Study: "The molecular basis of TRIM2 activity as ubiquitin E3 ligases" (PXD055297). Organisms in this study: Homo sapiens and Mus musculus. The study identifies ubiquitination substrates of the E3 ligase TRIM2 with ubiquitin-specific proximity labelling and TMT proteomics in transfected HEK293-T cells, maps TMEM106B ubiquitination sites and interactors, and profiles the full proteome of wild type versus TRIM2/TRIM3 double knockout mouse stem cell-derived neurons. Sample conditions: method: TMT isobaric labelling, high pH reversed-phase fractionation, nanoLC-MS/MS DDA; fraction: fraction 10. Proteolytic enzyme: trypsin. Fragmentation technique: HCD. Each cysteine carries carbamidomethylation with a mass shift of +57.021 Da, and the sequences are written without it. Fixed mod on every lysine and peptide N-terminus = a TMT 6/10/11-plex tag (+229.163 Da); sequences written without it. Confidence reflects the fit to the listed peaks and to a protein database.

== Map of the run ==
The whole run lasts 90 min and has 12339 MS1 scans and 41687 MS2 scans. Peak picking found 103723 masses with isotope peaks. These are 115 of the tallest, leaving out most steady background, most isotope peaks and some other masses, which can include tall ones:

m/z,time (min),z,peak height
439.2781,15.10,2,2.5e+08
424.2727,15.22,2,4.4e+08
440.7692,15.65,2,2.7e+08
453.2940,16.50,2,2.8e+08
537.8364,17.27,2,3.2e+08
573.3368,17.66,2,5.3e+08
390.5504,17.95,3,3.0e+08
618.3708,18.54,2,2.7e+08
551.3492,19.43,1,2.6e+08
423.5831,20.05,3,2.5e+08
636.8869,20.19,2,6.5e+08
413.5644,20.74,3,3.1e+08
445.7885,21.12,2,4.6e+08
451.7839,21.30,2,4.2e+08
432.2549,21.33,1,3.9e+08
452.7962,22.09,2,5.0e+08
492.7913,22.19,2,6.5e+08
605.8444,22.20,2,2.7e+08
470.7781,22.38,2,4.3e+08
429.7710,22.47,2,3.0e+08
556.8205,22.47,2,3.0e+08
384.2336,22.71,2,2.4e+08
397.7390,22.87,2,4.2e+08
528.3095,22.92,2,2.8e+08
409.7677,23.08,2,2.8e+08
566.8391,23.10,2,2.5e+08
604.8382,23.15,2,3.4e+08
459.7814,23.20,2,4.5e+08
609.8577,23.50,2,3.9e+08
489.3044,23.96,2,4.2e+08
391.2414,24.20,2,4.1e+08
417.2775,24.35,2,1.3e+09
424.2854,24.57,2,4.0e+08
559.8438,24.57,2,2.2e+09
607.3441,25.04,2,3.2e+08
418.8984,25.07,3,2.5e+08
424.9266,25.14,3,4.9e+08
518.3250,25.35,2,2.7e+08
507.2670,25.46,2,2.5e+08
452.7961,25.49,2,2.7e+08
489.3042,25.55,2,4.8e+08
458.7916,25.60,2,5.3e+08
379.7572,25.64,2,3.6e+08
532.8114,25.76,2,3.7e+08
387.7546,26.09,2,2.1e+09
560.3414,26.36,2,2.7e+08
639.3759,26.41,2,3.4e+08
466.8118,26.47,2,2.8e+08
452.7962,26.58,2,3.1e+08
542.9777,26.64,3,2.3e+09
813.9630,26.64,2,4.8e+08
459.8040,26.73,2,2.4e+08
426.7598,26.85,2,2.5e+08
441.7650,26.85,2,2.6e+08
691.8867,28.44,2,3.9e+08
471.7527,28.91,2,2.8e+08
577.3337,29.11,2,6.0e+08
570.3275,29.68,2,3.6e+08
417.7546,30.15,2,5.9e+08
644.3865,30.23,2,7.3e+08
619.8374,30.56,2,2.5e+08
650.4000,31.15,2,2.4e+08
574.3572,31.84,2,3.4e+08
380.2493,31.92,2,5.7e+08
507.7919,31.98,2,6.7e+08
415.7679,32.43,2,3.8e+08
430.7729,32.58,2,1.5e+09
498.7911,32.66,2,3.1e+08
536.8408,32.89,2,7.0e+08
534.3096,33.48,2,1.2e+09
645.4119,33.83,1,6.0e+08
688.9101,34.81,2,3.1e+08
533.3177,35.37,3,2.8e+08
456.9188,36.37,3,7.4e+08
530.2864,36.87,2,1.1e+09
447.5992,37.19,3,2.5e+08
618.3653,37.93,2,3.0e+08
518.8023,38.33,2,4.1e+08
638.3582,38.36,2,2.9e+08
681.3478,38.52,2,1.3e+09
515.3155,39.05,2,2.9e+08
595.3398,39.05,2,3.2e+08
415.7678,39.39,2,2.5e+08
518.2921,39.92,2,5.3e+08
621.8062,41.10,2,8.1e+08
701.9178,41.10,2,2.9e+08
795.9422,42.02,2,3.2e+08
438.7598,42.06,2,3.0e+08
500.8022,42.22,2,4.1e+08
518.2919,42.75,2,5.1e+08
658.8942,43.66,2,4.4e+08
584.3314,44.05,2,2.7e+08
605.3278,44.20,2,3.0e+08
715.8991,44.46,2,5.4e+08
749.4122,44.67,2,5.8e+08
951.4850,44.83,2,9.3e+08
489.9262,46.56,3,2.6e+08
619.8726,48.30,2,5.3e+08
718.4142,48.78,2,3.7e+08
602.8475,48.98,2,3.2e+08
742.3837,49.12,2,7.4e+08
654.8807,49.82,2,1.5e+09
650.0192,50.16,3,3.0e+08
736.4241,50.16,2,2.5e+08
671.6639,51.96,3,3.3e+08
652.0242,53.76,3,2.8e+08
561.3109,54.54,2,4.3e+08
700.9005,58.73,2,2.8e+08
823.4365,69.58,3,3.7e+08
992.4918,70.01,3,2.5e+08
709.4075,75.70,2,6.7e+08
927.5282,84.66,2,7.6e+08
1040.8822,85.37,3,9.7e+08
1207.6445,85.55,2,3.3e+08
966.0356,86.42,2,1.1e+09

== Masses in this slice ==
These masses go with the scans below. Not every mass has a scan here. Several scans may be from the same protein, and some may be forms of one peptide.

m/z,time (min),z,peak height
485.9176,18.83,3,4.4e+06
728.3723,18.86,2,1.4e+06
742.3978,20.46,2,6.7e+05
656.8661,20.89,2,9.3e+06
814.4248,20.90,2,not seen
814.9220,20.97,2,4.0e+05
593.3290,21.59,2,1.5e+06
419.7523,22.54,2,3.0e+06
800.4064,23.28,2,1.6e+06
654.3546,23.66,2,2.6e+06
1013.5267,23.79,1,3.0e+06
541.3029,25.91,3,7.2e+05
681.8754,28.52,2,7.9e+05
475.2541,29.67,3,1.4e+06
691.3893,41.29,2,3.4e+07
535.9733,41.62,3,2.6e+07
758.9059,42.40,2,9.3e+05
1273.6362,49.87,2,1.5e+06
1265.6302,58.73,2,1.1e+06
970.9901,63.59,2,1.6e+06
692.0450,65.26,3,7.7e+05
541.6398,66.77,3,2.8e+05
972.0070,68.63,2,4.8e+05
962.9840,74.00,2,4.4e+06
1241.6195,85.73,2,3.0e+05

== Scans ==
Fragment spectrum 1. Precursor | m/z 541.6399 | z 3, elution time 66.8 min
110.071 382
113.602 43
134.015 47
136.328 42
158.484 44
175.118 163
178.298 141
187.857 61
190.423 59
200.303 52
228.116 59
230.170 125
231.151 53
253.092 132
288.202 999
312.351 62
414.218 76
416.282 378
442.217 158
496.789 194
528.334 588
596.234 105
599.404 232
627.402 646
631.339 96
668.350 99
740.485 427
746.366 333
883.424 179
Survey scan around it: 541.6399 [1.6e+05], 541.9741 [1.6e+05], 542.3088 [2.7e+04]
Interpretation: AGLGVLHDVEDIR (99%)
Protein: tRNA N6-adenosine threonylcarbamoyltransferase, mitochondrial (Osgepl1, Q6PEB4)
Ions assigned:
mz,ion
110.071,imm H
175.118,y1
230.170,tag ion
253.092,int HD
288.202,y2
442.217,y7++
496.789,b8++
528.334,b4
599.404,a5
627.402,b5
631.339,y5
668.350,b11++
740.485,b6
746.366,y6
883.424,y7

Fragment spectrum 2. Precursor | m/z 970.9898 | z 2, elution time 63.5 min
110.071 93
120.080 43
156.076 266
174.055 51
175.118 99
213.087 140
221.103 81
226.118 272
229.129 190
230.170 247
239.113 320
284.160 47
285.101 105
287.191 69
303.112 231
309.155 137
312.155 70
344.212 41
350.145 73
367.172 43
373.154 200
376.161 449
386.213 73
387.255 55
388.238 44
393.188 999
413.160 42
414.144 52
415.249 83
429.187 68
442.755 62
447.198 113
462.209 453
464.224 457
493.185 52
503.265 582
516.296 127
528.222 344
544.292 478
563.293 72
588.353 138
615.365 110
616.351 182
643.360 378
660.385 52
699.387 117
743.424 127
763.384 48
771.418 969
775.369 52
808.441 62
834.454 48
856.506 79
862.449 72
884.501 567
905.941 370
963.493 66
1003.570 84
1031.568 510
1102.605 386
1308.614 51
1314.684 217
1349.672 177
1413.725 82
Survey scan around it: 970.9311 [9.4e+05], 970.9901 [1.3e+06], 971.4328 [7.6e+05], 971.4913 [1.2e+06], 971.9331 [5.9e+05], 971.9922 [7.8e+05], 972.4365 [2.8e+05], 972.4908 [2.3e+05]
Interpretation: GGAEVQIFAPDVPQM[Oxidation]H (99%)
Protein: Glutamine amidotransferase-like class 1 domain-containing protein 3, mitochondrial (Gatd3, Q9D172)
Ions assigned:
mz,ion
110.071,imm H
120.080,imm F
156.076,y1
230.170,tag ion
239.113,y2-CH4SO
285.101,y2-H2O
287.191,b1
303.112,y2
312.155,int PDV
344.212,b2
367.172,y3-CH4SO
373.154,int PQM[Oxidation]
387.255,a3
413.160,y3-H2O
414.144,y3-NH3
415.249,b3
447.198,y8-NH3++
464.224,y4-CH4SO
516.296,a4
528.222,y4
544.292,b4
563.293,y5-CH4SO
615.365,a5
643.360,b5
743.424,a6
771.418,b6
775.369,y7-CH4SO
856.506,a7
884.501,b7
1003.570,a8
1031.568,b8
1102.605,b9
1314.684,b11

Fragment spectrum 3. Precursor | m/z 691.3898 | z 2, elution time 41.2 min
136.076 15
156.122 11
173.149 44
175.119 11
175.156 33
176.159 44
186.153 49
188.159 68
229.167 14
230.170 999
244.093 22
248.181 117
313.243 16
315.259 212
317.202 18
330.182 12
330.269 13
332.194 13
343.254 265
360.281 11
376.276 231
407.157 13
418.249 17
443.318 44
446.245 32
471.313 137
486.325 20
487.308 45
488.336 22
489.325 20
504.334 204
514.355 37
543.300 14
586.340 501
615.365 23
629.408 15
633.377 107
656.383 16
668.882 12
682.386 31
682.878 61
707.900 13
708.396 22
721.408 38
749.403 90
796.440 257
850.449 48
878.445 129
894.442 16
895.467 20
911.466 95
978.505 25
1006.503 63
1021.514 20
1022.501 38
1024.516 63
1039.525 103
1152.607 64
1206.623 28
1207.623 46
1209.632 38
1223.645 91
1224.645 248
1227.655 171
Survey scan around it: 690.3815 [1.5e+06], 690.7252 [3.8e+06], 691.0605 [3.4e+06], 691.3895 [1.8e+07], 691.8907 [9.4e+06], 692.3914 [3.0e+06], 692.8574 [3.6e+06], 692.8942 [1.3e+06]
Interpretation: LQDYEQK (99%)
Protein: Ezrin (Ezr, P26040)
Ions assigned:
mz,ion
136.076,imm Y
230.170,tag ion
244.093,int QD
315.259,a1
343.254,b1
376.276,y1
407.157,int QDY
443.318,a2
471.313,b2
486.325,y2-H2O
487.308,y2-NH3
504.334,y2
586.340,b3
615.365,y3-H2O
633.377,y3
682.386,prec-H2O++
682.878,prec-NH3++
721.408,a4
749.403,b4
796.440,y4
850.449,a5
878.445,b5
894.442,y5-NH3
911.466,y5
978.505,a6
1006.503,b6
1021.514,y6-H2O
1022.501,y6-NH3
1039.525,y6

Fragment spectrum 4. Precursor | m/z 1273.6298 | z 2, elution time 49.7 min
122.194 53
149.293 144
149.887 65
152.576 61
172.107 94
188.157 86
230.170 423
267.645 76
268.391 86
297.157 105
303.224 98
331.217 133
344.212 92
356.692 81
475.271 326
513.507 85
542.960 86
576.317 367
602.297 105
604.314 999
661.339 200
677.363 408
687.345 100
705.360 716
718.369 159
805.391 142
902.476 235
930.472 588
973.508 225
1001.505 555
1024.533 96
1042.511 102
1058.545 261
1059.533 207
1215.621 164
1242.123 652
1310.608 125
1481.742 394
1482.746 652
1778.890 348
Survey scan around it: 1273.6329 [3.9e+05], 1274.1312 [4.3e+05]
Interpretation: TGSETPQAPM[Oxidation]SGVGPVSGGPGGFGR[Methyl] (30%)
Protein: Paraspeckle component 1 (Pspc1, Q8R326), if the peptide is right
Ions assigned:
mz,ion
172.107,y1-NH3
230.170,tag ion
297.157,int PQA
303.224,a1
331.217,b1
475.271,b3
576.317,a4
604.314,b4
661.339,y7
677.363,a5
687.345,b5-H2O
705.360,b5
718.369,y8
805.391,y9
902.476,a7
930.472,b7
973.508,a8
1001.505,b8
1058.545,y12
1481.742,y17-CH4SO
1482.746,y17-CH4SO 13C

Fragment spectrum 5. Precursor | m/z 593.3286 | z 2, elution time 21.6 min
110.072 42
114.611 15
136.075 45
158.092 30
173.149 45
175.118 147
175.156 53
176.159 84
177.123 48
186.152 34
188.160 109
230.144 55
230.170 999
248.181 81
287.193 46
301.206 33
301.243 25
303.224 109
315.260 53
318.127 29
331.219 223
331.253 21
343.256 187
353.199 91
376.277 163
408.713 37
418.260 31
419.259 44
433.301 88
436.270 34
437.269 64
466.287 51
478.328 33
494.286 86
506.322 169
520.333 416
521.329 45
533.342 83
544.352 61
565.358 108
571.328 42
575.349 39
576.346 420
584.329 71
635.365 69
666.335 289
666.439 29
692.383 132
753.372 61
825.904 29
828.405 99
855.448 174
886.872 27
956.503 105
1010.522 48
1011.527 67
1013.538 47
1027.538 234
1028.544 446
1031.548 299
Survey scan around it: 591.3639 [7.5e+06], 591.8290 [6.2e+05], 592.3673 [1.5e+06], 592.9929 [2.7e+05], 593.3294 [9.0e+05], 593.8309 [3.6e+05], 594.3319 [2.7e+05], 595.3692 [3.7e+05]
Interpretation: TYGDSGK (99%)
Protein: Nucleolar protein 4 (NOL4, O94818, Homo sapiens)
Ions assigned:
mz,ion
136.075,imm Y
230.170,tag ion
303.224,a1
331.219,b1
376.277,y1
433.301,y2
466.287,a2
494.286,b2
520.333,y3
584.329,prec-H2O++
635.365,y4
666.335,b4
692.383,y5
753.372,b5
855.448,y6

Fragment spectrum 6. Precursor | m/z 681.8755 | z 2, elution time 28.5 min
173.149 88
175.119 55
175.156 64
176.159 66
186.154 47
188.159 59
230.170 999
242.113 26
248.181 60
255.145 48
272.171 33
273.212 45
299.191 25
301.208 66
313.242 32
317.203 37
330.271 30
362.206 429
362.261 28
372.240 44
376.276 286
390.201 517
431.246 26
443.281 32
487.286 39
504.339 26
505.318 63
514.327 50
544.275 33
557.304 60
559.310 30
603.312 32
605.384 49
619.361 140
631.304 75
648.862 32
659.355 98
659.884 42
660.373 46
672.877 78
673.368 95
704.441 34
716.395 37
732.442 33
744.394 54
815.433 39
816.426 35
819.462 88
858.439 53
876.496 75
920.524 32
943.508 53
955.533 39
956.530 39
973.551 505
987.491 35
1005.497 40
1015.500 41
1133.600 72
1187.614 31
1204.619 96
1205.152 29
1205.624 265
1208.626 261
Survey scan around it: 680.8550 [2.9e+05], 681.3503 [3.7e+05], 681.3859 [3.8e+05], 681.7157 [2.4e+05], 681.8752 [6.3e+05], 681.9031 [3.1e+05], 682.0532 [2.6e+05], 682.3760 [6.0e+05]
Interpretation: CPGSINEK (99%)
Protein: SPARC-related modular calcium-binding protein 2 (Smoc2, Q8CD91)
Ions assigned:
mz,ion
230.170,tag ion
242.113,int PGS
362.206,a1
376.276,y1
390.201,b1
487.286,y7++
505.318,y2
544.275,b3
603.312,a4
619.361,y3
631.304,b4
672.877,prec-H2O++
673.368,prec-NH3++
716.395,a5
732.442,y4
744.394,b5
819.462,y5
858.439,b6
876.496,y6
955.533,y7-H2O
956.530,y7-NH3
973.551,y7
987.491,b7

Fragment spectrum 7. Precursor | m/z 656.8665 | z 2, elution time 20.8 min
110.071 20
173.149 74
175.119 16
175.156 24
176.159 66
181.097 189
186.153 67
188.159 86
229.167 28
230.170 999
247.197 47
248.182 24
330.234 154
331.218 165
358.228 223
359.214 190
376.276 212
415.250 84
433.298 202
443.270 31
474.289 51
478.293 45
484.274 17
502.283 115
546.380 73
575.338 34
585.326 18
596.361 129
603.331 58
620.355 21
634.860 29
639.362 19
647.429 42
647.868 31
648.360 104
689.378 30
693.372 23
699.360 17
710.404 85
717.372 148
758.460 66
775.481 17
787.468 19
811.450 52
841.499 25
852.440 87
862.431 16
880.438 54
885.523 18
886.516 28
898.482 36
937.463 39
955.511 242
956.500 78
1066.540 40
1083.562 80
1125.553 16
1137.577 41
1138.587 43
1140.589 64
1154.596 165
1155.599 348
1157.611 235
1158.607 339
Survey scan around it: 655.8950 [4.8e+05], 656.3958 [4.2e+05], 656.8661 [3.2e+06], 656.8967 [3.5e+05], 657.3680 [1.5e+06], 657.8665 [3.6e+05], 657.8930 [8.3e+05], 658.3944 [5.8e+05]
Interpretation: QGSTNYGK (99%)
Protein: Heterogeneous nuclear ribonucleoprotein A/B (Hnrnpab, Q99020)
Ions assigned:
mz,ion
230.170,tag ion
330.234,a1
358.228,b1
376.276,y1
415.250,b2
433.298,y2
474.289,a3
484.274,b3-H2O
502.283,b3
575.338,a4
585.326,b4-H2O
596.361,y3
603.331,b4
647.868,prec-H2O++
648.360,prec-NH3++
689.378,a5
693.372,y4-NH3
699.360,b5-H2O
710.404,y4
717.372,b5
811.450,y5
852.440,a6
862.431,b6-H2O
880.438,b6
898.482,y6
937.463,b7
955.511,y7

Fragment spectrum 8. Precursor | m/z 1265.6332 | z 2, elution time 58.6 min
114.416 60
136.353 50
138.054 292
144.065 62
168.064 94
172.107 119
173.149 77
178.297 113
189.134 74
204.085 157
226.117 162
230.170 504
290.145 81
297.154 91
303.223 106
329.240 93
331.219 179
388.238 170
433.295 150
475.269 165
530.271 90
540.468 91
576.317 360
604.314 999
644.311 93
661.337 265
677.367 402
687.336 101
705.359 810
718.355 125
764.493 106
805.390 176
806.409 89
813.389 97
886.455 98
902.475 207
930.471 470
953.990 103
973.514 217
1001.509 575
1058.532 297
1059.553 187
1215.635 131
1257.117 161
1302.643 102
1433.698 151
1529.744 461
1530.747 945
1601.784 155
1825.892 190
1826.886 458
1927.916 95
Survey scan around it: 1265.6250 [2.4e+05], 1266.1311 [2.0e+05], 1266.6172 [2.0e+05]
Interpretation: TGSETPQAPMSGVGPVSGGPGGFGR[Methyl] (85%)
Protein: Paraspeckle component 1 (Pspc1, Q8R326)
Ions assigned:
mz,ion
172.107,y1-NH3
189.134,y1
226.117,int PQ
230.170,tag ion
297.154,int PQA
303.223,a1
331.219,b1
388.238,b2
475.269,b3
576.317,a4
604.314,b4
644.311,y7-NH3
661.337,y7
677.367,a5
705.359,b5
718.355,y8
805.390,y9
886.455,y10-H2O
902.475,a7
930.471,b7
973.514,a8
1001.509,b8
1058.532,y12
1257.117,prec-NH3++
1529.744,b14
1825.892,y20

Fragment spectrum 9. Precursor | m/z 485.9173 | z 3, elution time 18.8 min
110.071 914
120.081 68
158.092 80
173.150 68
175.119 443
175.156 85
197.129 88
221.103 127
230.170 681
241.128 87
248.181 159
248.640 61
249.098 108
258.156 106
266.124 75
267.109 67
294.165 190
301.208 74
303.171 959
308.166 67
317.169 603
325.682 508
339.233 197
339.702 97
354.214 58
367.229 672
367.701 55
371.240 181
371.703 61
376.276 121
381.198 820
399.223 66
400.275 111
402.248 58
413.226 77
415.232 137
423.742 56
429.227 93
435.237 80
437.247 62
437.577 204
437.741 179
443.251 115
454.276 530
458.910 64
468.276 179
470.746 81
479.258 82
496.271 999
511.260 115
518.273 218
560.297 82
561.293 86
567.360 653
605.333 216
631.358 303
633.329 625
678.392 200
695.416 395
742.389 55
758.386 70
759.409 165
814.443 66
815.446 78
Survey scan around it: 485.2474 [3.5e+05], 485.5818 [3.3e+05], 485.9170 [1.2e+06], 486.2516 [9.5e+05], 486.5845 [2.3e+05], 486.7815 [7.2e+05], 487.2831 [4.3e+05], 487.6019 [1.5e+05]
Interpretation: HEHQLM[Oxidation]LM[Oxidation]R (99%)
Protein: Paraspeckle component 1 (Pspc1, Q8R326)
Ions assigned:
mz,ion
110.071,imm H
158.092,y1-NH3
175.119,y1
230.170,tag ion
248.640,b2++
249.098,int EH-H2O
258.156,y2-CH4SO
266.124,int HQ
267.109,int EH
308.166,b3-H2O++
317.169,b3++
339.233,a1
367.229,b1
371.240,y3-CH4SO
381.198,b4++
429.227,b5-NH3++
435.237,y3
437.741,b5++
468.276,a2
496.271,b2
511.260,b6++
518.273,y4-CH4SO
605.333,a3
631.358,y5-CH4SO
633.329,b3

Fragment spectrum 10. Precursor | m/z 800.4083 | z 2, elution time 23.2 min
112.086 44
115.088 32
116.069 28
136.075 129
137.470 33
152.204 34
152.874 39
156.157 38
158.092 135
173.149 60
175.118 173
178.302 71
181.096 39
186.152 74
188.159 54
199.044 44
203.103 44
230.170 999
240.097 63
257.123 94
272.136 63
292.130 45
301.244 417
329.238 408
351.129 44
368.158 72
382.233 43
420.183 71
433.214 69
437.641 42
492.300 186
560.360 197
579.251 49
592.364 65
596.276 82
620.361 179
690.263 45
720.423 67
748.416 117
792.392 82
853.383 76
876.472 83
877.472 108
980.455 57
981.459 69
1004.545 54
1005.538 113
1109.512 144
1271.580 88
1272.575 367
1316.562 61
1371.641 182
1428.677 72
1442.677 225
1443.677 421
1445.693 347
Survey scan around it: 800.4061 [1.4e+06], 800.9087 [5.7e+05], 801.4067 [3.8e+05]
Interpretation: VYQQQQYGSGGR (99%)
Protein: Heterogeneous nuclear ribonucleoprotein A/B (Hnrnpab, Q99020)
Ions assigned:
mz,ion
112.086,imm R-NH3
136.075,imm Y
158.092,y1-NH3
175.118,y1
230.170,tag ion
272.136,y3-NH3
301.244,a1
329.238,b1
433.214,y5
492.300,b2
579.251,y6-NH3
592.364,a3
596.276,y6
620.361,b3
720.423,a4
748.416,b4
876.472,b5
980.455,y9
981.459,y9 13C
1004.545,b6
1271.580,y11

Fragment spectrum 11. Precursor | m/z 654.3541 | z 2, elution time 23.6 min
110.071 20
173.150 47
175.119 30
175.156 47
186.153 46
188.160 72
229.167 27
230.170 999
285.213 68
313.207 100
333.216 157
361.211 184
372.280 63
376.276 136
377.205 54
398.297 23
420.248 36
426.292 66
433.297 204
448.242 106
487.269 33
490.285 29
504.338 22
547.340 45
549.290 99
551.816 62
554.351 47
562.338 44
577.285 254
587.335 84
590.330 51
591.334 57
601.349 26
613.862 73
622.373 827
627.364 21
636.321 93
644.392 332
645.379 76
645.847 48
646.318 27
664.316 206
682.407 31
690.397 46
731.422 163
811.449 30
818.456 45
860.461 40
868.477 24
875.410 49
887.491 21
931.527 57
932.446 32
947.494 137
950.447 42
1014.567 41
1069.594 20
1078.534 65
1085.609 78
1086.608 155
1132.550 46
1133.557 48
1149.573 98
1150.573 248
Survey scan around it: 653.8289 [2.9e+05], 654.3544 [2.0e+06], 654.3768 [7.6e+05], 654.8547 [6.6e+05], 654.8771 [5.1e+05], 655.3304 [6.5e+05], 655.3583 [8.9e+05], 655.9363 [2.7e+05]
Interpretation: MSESPNGK (99%)
Protein: Lipid droplet-associated hydrolase (Ldah, Q8BVA5)
Ions assigned:
mz,ion
230.170,tag ion
333.216,a1
361.211,b1
376.276,y1
420.248,a2
433.297,y2
448.242,b2
547.340,y3
549.290,a3
577.285,b3
627.364,y4-NH3
636.321,a4
644.392,y4
645.847,prec-NH3++
664.316,b4
731.422,y5
860.461,y6
875.410,b6
947.494,y7

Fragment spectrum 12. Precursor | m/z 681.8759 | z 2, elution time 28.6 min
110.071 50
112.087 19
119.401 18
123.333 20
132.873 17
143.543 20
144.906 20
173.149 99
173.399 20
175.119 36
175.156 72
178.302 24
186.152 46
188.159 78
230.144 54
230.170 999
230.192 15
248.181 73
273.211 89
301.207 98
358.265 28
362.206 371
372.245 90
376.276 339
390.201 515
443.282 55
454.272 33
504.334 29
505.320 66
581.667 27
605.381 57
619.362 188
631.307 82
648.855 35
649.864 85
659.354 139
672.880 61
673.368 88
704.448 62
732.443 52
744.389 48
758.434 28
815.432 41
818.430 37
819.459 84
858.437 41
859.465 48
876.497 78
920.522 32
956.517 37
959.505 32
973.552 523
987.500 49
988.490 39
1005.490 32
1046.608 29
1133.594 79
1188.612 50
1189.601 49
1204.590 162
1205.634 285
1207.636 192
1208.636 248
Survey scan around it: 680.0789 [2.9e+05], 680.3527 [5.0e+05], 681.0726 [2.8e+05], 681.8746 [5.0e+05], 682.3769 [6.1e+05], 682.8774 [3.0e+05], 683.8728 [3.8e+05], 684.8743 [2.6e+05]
The same precursor as scan 6 and at about the same time. Recurring here: scan 6's b5, b6, y1, y2, y3, y4, y6 and y7.
Interpretation: CPGSINEK (99%)
Protein: SPARC-related modular calcium-binding protein 2 (Smoc2, Q8CD91)
Ions assigned:
mz,ion
230.170,tag ion
358.265,y1-H2O
362.206,a1
376.276,y1
390.201,b1
505.320,y2
619.362,y3
631.307,b4
673.368,prec-NH3++
732.443,y4
744.389,b5
858.437,b6
859.465,y6-NH3
876.497,y6
956.517,y7-NH3
973.552,y7

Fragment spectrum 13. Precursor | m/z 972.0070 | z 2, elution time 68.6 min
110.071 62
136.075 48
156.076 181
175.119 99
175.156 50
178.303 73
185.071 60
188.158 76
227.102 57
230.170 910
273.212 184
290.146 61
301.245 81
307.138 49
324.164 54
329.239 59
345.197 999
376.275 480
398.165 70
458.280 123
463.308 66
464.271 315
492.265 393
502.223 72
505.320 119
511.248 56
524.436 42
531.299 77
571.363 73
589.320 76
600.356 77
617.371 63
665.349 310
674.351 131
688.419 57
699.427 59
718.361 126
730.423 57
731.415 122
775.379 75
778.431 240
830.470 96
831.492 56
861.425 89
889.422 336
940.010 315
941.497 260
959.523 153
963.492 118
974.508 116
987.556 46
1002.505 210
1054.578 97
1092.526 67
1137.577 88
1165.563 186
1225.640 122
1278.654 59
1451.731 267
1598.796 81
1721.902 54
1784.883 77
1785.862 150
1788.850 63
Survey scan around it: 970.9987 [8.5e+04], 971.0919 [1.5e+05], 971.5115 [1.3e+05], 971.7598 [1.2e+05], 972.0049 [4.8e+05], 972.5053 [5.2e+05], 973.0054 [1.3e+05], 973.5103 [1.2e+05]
Interpretation: DFPEGNIYLCEK (90%)
Protein: Lipid droplet-associated hydrolase (Ldah, Q8BVA5)
Ions assigned:
mz,ion
136.075,imm Y
227.102,int PE
230.170,tag ion
345.197,b1
376.275,y1
398.165,int PEGN
464.271,a2
492.265,b2
505.320,y2
511.248,int PEGNI
589.320,b3
665.349,y3
718.361,b4
775.379,b5
778.431,y4
861.425,a6
889.422,b6
941.497,y5
963.492,prec-NH3++
974.508,a7
1002.505,b7
1054.578,y6
1137.577,a8
1165.563,b8
1225.640,y8
1278.654,b9
1451.731,y10
1598.796,y11

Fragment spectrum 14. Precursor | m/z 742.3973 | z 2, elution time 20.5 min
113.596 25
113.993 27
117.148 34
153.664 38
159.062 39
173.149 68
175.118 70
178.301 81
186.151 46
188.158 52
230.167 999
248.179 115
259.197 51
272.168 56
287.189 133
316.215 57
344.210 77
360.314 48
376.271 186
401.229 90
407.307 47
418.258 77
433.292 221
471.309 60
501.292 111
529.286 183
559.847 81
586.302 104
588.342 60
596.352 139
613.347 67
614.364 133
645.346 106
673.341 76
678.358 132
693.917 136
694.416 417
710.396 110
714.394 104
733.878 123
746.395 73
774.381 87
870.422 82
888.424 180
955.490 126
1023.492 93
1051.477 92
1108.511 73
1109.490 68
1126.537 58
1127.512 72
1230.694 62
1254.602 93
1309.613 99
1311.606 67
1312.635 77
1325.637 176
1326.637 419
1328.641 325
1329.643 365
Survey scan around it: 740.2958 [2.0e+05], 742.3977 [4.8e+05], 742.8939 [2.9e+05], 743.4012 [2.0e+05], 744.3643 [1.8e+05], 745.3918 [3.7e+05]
Relative to scan 7, this peptide measures about 171.06 Da heavier. Shared peaks include that scan's y1, y2, y3, y4 and y7. Moved by the same mass: that scan's b1 to 529.286 (b4 here), b2 to 586.302 (b5 here), b3 to 673.341 (b6 here), b4 to 774.381 (b7 here), b5 to 888.424 (b8 here).
Interpretation: GGGQGSTNYGK (99%)
Protein: Heterogeneous nuclear ribonucleoprotein A/B (Hnrnpab, Q99020)
Ions assigned:
mz,ion
230.167,tag ion
259.197,a1
287.189,b1
316.215,a2
344.210,b2
376.271,y1
401.229,b3
433.292,y2
501.292,a4
529.286,b4
586.302,b5
596.352,y3
645.346,a6
673.341,b6
710.396,y4
733.878,prec-NH3++
774.381,b7
870.422,b8-H2O
888.424,b8
955.490,y7
1023.492,a9
1051.477,b9
1108.511,b10

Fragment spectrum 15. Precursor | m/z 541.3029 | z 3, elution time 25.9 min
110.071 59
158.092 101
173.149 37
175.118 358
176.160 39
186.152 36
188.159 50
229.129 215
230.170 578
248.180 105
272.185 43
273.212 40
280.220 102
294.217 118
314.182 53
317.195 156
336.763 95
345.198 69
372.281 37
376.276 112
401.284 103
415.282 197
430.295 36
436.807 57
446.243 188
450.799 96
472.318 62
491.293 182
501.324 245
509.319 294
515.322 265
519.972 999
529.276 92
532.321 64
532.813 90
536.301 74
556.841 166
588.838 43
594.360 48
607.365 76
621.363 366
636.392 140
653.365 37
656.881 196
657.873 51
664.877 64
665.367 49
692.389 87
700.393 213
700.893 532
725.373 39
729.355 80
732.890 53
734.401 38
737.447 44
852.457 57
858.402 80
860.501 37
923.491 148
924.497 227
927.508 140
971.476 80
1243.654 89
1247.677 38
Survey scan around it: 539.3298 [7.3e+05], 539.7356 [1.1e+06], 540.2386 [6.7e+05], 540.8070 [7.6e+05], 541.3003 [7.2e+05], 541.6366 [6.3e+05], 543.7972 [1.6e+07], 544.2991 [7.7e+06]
Interpretation: KLEAEM[Oxidation]EAAR (99%)
Protein: Paraspeckle component 1 (Pspc1, Q8R326)
Ions assigned:
mz,ion
158.092,y1-NH3
175.118,y1
229.129,y2-NH3
230.170,tag ion
294.217,b1++
317.195,y3
415.282,b3++
446.243,y4
450.799,b4++
515.322,b5++
519.972,prec-CH4SO+++
529.276,y5-CH4SO
588.838,b6++
653.365,b7++
729.355,y7-CH4SO
858.402,y8-CH4SO
971.476,y9-CH4SO

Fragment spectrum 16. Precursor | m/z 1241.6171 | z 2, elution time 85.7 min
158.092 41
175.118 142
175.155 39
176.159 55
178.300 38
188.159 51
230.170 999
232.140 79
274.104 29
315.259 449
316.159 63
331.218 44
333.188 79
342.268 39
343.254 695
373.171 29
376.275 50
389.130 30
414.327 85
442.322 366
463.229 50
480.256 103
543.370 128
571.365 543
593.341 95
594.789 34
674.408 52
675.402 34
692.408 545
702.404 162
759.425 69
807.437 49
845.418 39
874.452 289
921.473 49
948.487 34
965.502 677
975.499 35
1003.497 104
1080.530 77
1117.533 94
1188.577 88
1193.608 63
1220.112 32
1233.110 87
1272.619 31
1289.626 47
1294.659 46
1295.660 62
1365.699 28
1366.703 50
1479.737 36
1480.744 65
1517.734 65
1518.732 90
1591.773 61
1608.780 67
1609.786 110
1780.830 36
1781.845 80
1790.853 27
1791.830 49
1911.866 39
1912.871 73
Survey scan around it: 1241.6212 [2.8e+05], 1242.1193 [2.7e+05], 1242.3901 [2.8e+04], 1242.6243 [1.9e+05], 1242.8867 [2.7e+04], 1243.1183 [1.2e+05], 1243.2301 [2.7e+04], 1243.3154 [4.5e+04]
Interpretation: IVEMGDENATLDGTDVLFTGR (99%)
Protein: Putative hydrolase DDAH2 (Ddah2, Q99LD8)
Ions assigned:
mz,ion
158.092,y1-NH3
175.118,y1
230.170,tag ion
232.140,y2
274.104,int DGT
315.259,a1
316.159,y3-NH3
333.188,y3
343.254,b1
373.171,int GTDV
389.130,int DGTD
414.327,a2
442.322,b2
463.229,y4-NH3
480.256,y4
543.370,a3
571.365,b3
593.341,y5
674.408,a4
692.408,y6
702.404,b4
759.425,b5
807.437,y7
874.452,b6
965.502,y9
975.499,a7
1003.497,b7
1080.530,y10
1117.533,b8
1188.577,b9
1193.608,y11
1233.110,prec-NH3++
1289.626,b10
1294.659,y12
1295.660,y12 13C
1365.699,y13
1479.737,y14
1480.744,y14 13C
1517.734,b12
1518.732,b12 13C
1608.780,y15
1609.786,y15 13C
1780.830,y17
1911.866,y18
1912.871,y18 13C

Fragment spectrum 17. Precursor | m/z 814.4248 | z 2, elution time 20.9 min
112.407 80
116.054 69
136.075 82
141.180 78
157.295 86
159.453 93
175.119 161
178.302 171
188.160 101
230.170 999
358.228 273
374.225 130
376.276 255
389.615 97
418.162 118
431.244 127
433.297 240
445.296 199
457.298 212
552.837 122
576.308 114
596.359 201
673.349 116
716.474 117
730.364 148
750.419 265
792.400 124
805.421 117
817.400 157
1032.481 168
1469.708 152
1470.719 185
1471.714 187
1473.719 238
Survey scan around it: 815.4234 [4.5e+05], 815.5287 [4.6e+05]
Against scan 14, the neutral mass is about 144.06 Da heavier. The peaks in common include that scan's y1, y2 and y3. Moved by the same mass: scan 14's b1 to 431.244 (b3 here), b4 to 673.349 (b6 here), b5 to 730.364 (b7 here), b6 to 817.400 (b8 here), b8 to 1032.481 (b10 here).
Interpretation: GSGGGQGSTNYGK (99%)
Protein: Heterogeneous nuclear ribonucleoprotein A/B (Hnrnpab, Q99020)
Ions assigned:
mz,ion
136.075,imm Y
230.170,tag ion
374.225,b2
376.276,y1
431.244,b3
433.297,y2
596.359,y3
673.349,b6
730.364,b7
805.421,prec-H2O++
817.400,b8
1032.481,b10

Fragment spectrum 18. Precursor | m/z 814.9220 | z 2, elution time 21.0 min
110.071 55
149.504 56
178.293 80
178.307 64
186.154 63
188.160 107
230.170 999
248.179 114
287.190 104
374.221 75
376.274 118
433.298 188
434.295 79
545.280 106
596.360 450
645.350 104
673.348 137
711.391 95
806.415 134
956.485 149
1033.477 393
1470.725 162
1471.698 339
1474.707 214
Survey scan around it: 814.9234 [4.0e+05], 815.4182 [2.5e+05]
Relative to scan 17, this peptide measures about 0.99 Da heavier. The peaks in common include scan 17's b2, b6, y1, y2 and y3. Shifted by that mass: scan 17's b10 to 1033.477.
Interpretation: GSGGGQGSTN[Deamidated]YGK (90%)
Protein: Heterogeneous nuclear ribonucleoprotein A/B (Hnrnpab, Q99020)
Ions assigned:
mz,ion
230.170,tag ion
287.190,b1
374.221,b2
376.274,y1
433.298,y2
545.280,b5
596.360,y3
645.350,a6
673.348,b6
711.391,y4
806.415,prec-NH3++
956.485,y7
1033.477,b10

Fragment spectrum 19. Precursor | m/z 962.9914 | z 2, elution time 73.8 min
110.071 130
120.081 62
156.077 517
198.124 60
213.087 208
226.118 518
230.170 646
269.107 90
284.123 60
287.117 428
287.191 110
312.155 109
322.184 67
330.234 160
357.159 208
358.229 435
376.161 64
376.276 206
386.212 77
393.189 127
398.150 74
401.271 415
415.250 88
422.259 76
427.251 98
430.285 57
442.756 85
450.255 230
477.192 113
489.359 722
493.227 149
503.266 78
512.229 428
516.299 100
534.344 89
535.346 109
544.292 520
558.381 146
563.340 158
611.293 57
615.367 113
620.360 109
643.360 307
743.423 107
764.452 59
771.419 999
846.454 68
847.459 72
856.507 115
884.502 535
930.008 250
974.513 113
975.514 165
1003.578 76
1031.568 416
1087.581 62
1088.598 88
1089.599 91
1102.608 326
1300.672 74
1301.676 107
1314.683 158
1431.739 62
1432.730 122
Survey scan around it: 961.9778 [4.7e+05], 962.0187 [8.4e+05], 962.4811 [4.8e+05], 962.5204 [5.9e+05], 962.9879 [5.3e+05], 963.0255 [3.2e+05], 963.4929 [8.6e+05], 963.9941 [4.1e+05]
Compared with scan 2, the neutral mass is about 16.00 Da lighter. The peaks in common include scan 2's b4, b5, b6, b7, b8, b9, b11 and y1. Moved by the same mass: scan 2's y2 to 287.117, y4 to 512.229.
Interpretation: GGAEVQIFAPDVPQMH (98%)
Protein: Glutamine amidotransferase-like class 1 domain-containing protein 3, mitochondrial (Gatd3, Q9D172)
Ions assigned:
mz,ion
110.071,imm H
120.081,imm F
156.077,y1
198.124,int PQ-CO
213.087,int PD
226.118,int PQ
230.170,tag ion
269.107,y2-H2O
284.123,int APD
287.117,y2
287.191,b1
312.155,int PDV
357.159,int PQM
398.150,y3-NH3
415.250,b3
512.229,y4
516.299,a4
544.292,b4
611.293,y5
615.367,a5
643.360,b5
743.423,a6
771.419,b6
856.507,a7
884.502,b7
1003.578,a8
1031.568,b8
1102.608,b9
1314.683,b11

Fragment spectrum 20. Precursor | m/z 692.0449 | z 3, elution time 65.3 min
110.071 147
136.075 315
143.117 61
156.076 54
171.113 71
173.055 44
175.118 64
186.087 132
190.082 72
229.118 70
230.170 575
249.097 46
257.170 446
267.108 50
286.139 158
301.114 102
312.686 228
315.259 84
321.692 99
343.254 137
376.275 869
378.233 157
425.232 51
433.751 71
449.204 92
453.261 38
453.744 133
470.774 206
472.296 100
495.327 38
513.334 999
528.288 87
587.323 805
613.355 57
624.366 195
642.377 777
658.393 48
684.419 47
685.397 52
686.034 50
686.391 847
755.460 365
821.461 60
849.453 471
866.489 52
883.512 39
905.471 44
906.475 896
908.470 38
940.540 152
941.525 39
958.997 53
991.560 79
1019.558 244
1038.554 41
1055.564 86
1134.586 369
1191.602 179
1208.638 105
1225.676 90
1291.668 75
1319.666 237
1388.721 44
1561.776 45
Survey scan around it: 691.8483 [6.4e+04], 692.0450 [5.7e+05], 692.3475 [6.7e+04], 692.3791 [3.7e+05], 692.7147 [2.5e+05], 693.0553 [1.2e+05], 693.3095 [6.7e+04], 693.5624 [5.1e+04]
Interpretation: IEDVYGLN[Deamidated]GQIEHK (99%)
Protein: Lipid droplet-associated hydrolase (Ldah, Q8BVA5)
Ions assigned:
mz,ion
110.071,imm H
136.075,imm Y
143.117,int GL-CO
171.113,int GL
173.055,int N[Deamidated]G
186.087,int GQ
229.118,int LN[Deamidated]
230.170,tag ion
249.097,int EH-H2O
257.170,y2++
267.108,int EH
286.139,int GLN[Deamidated]
301.114,int N[Deamidated]GQ
312.686,y3-H2O++
315.259,a1
321.692,y3++
343.254,b1
376.275,y1
378.233,y4++
433.751,y5-NH3++
449.204,int YGLN[Deamidated]
470.774,y6++
472.296,b2
513.334,y2
528.288,y7++
587.323,b3
624.366,y3-H2O
642.377,y3
658.393,a4
686.034,prec-H2O+++
686.391,b4
755.460,y4
821.461,a5
849.453,b5
866.489,y5-NH3
883.512,y5
906.475,b6
940.540,y6
991.560,a7
1019.558,b7
1055.564,y7
1134.586,b8
1191.602,b9
1208.638,y9-NH3
1225.676,y9
1291.668,a10
1319.666,b10

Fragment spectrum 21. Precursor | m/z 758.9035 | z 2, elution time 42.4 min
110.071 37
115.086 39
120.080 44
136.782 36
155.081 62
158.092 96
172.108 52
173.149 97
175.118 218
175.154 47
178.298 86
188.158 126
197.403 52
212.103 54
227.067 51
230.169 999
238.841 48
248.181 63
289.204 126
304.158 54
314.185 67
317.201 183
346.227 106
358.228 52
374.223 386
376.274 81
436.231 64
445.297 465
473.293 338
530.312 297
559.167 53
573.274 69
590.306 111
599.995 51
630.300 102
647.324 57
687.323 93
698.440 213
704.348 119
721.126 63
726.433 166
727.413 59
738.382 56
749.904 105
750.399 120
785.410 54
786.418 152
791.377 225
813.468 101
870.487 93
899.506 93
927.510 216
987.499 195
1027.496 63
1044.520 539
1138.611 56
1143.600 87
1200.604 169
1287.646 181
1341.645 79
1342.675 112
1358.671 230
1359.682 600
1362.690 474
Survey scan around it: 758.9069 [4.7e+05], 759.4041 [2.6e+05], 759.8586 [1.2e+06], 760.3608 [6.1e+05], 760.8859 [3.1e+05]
Interpretation: SGVGPVSGGPGGFGR (99%)
Protein: Paraspeckle component 1 (Pspc1, Q8R326)
Ions assigned:
mz,ion
120.080,imm F
155.081,int GP
158.092,y1-NH3
175.118,y1
212.103,int GGP
230.169,tag ion
289.204,a1
317.201,b1
346.227,a2
374.223,b2
436.231,y4
445.297,a3
473.293,b3
530.312,b4
573.274,y6-NH3
590.306,y6
630.300,y7-NH3
647.324,y7
687.323,y8-NH3
698.440,a6
704.348,y8
726.433,b6
749.904,prec-H2O++
750.399,prec-NH3++
791.377,y9
813.468,b7
870.487,b8
927.510,b9
987.499,y11
1027.496,y12-NH3
1044.520,y12
1138.611,b12
1143.600,y13
1200.604,y14
1342.675,b14

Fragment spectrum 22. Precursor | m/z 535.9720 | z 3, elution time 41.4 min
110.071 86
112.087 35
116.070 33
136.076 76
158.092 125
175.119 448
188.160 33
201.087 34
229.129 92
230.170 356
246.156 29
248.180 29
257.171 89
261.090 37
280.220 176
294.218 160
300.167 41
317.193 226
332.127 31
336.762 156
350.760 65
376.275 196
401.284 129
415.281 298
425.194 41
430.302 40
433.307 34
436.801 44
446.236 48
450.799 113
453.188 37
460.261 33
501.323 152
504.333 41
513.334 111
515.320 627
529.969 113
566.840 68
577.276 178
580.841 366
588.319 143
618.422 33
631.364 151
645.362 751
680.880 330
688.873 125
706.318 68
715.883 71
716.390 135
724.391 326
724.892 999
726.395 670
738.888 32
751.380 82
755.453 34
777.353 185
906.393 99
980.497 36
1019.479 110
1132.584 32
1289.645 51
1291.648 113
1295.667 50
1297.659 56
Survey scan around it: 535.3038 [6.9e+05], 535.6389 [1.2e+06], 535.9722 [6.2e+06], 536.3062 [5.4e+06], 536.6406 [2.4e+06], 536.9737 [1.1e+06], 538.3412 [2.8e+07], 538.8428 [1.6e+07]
Compared with scan 15, this peptide measures about 15.99 Da lighter. Shared peaks include that scan's b1++, b3++, b4++, b5++, y1, y3 and y4. Shifted by that mass, divided by the ion's charge: scan 15's b6++ to 580.841, b7++ to 645.362.
Interpretation: KLEAEMEAAR (99%)
Protein: Paraspeckle component 1 (Pspc1, Q8R326)
Ions assigned:
mz,ion
112.087,imm R-NH3
158.092,y1-NH3
175.119,y1
201.087,int EA
229.129,y2-NH3
230.170,tag ion
246.156,y2
261.090,int EM
294.218,b1++
300.167,y3-NH3
317.193,y3
332.127,int AEM
350.760,b2++
415.281,b3++
446.236,y4
450.799,b4++
515.320,b5++
529.969,prec-H2O+++
577.276,y5
580.841,b6++
645.362,b7++
680.880,b8++
706.318,y6
777.353,y7
906.393,y8
1019.479,y9

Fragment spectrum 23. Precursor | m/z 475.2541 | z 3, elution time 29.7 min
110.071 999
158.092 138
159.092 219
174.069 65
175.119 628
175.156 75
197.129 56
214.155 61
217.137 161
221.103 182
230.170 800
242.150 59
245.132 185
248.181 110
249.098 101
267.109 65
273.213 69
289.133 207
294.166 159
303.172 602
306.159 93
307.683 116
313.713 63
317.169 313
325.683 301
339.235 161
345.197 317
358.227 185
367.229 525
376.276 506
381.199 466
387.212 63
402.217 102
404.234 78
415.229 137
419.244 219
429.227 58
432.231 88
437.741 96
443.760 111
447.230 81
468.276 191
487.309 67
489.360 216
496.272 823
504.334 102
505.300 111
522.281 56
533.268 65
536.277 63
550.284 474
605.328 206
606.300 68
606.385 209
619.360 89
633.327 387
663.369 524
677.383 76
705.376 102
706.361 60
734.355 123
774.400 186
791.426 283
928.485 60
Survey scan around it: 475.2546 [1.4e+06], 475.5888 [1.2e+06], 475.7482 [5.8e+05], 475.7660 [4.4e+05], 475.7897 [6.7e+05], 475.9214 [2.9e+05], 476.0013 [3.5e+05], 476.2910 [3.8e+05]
Compared with scan 9, this peptide measures about 31.99 Da lighter. Recurring here: that scan's b1, b2, b3, b3++, b4++, b5++ and y1.
Interpretation: HEHQLMLMR (99%)
Protein: Paraspeckle component 1 (Pspc1, Q8R326)
Ions assigned:
mz,ion
110.071,imm H
158.092,y1-NH3
175.119,y1
214.155,int QL-CO
217.137,int LM-CO
230.170,tag ion
242.150,int QL
245.132,int LM
249.098,int EH-H2O
267.109,int EH
289.133,y2-NH3
306.159,y2
317.169,b3++
339.235,a1
367.229,b1
381.199,b4++
402.217,y3-NH3
419.244,y3
429.227,b5-NH3++
437.741,b5++
468.276,a2
496.272,b2
550.284,y4
633.327,b3
663.369,y5
774.400,y6-NH3
791.426,y6
928.485,y7

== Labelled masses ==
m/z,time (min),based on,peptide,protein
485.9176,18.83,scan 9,HEHQLM[Oxidation]LM[Oxidation]R,Pspc1
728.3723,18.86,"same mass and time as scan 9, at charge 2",HEHQLM[Oxidation]LM[Oxidation]R,Pspc1
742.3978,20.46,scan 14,GGGQGSTNYGK,Hnrnpab
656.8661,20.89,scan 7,QGSTNYGK,Hnrnpab
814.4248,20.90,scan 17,GSGGGQGSTNYGK,Hnrnpab
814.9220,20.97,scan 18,GSGGGQGSTN[Deamidated]YGK,Hnrnpab
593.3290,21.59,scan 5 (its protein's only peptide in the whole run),TYGDSGK,NOL4 (rests on one peptide)
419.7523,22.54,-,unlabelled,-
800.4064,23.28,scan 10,VYQQQQYGSGGR,Hnrnpab
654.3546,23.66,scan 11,MSESPNGK,Ldah
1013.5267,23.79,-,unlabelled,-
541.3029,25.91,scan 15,KLEAEM[Oxidation]EAAR,Pspc1
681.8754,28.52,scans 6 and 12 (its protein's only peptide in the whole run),CPGSINEK,Smoc2 (rests on one peptide)
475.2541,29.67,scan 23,HEHQLMLMR,Pspc1
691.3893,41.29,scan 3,LQDYEQK,Ezr
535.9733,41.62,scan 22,KLEAEMEAAR,Pspc1
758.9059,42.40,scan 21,SGVGPVSGGPGGFGR,Pspc1
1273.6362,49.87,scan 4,TGSETPQAPM[Oxidation]SGVGPVSGGPGGFGR[Methyl] (only a guess),"Pspc1, if the peptide is right"
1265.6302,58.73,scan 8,TGSETPQAPMSGVGPVSGGPGGFGR[Methyl],Pspc1
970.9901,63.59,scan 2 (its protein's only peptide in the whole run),GGAEVQIFAPDVPQM[Oxidation]H,Gatd3 (rests on one peptide)
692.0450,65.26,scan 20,IEDVYGLN[Deamidated]GQIEHK,Ldah
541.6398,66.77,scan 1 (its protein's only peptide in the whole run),AGLGVLHDVEDIR,Osgepl1 (rests on one peptide)
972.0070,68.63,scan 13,DFPEGNIYLCEK,Ldah
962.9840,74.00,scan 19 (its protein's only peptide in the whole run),GGAEVQIFAPDVPQMH,Gatd3 (rests on one peptide)
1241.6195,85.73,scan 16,IVEMGDENATLDGTDVLFTGR,Ddah2

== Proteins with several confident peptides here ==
- Scans 7, 10, 14, 17 and 18: 4 peptides of Heterogeneous nuclear ribonucleoprotein A/B (Hnrnpab, Q99020). These scans cover residues 239-250 and 259-271 of its 285 residues.
- Scans 8, 9, 15, 21, 22 and 23: 4 peptides of Paraspeckle component 1 (Pspc1, Q8R326). These scans cover residues 302-320 and 483-507 of its 523 residues. Scan 4 may belong here too.
- Scans 11, 13 and 20: 3 peptides of Lipid droplet-associated hydrolase (Ldah, Q8BVA5). These scans cover residues 107-120, 171-178 and 286-297 of its 326 residues.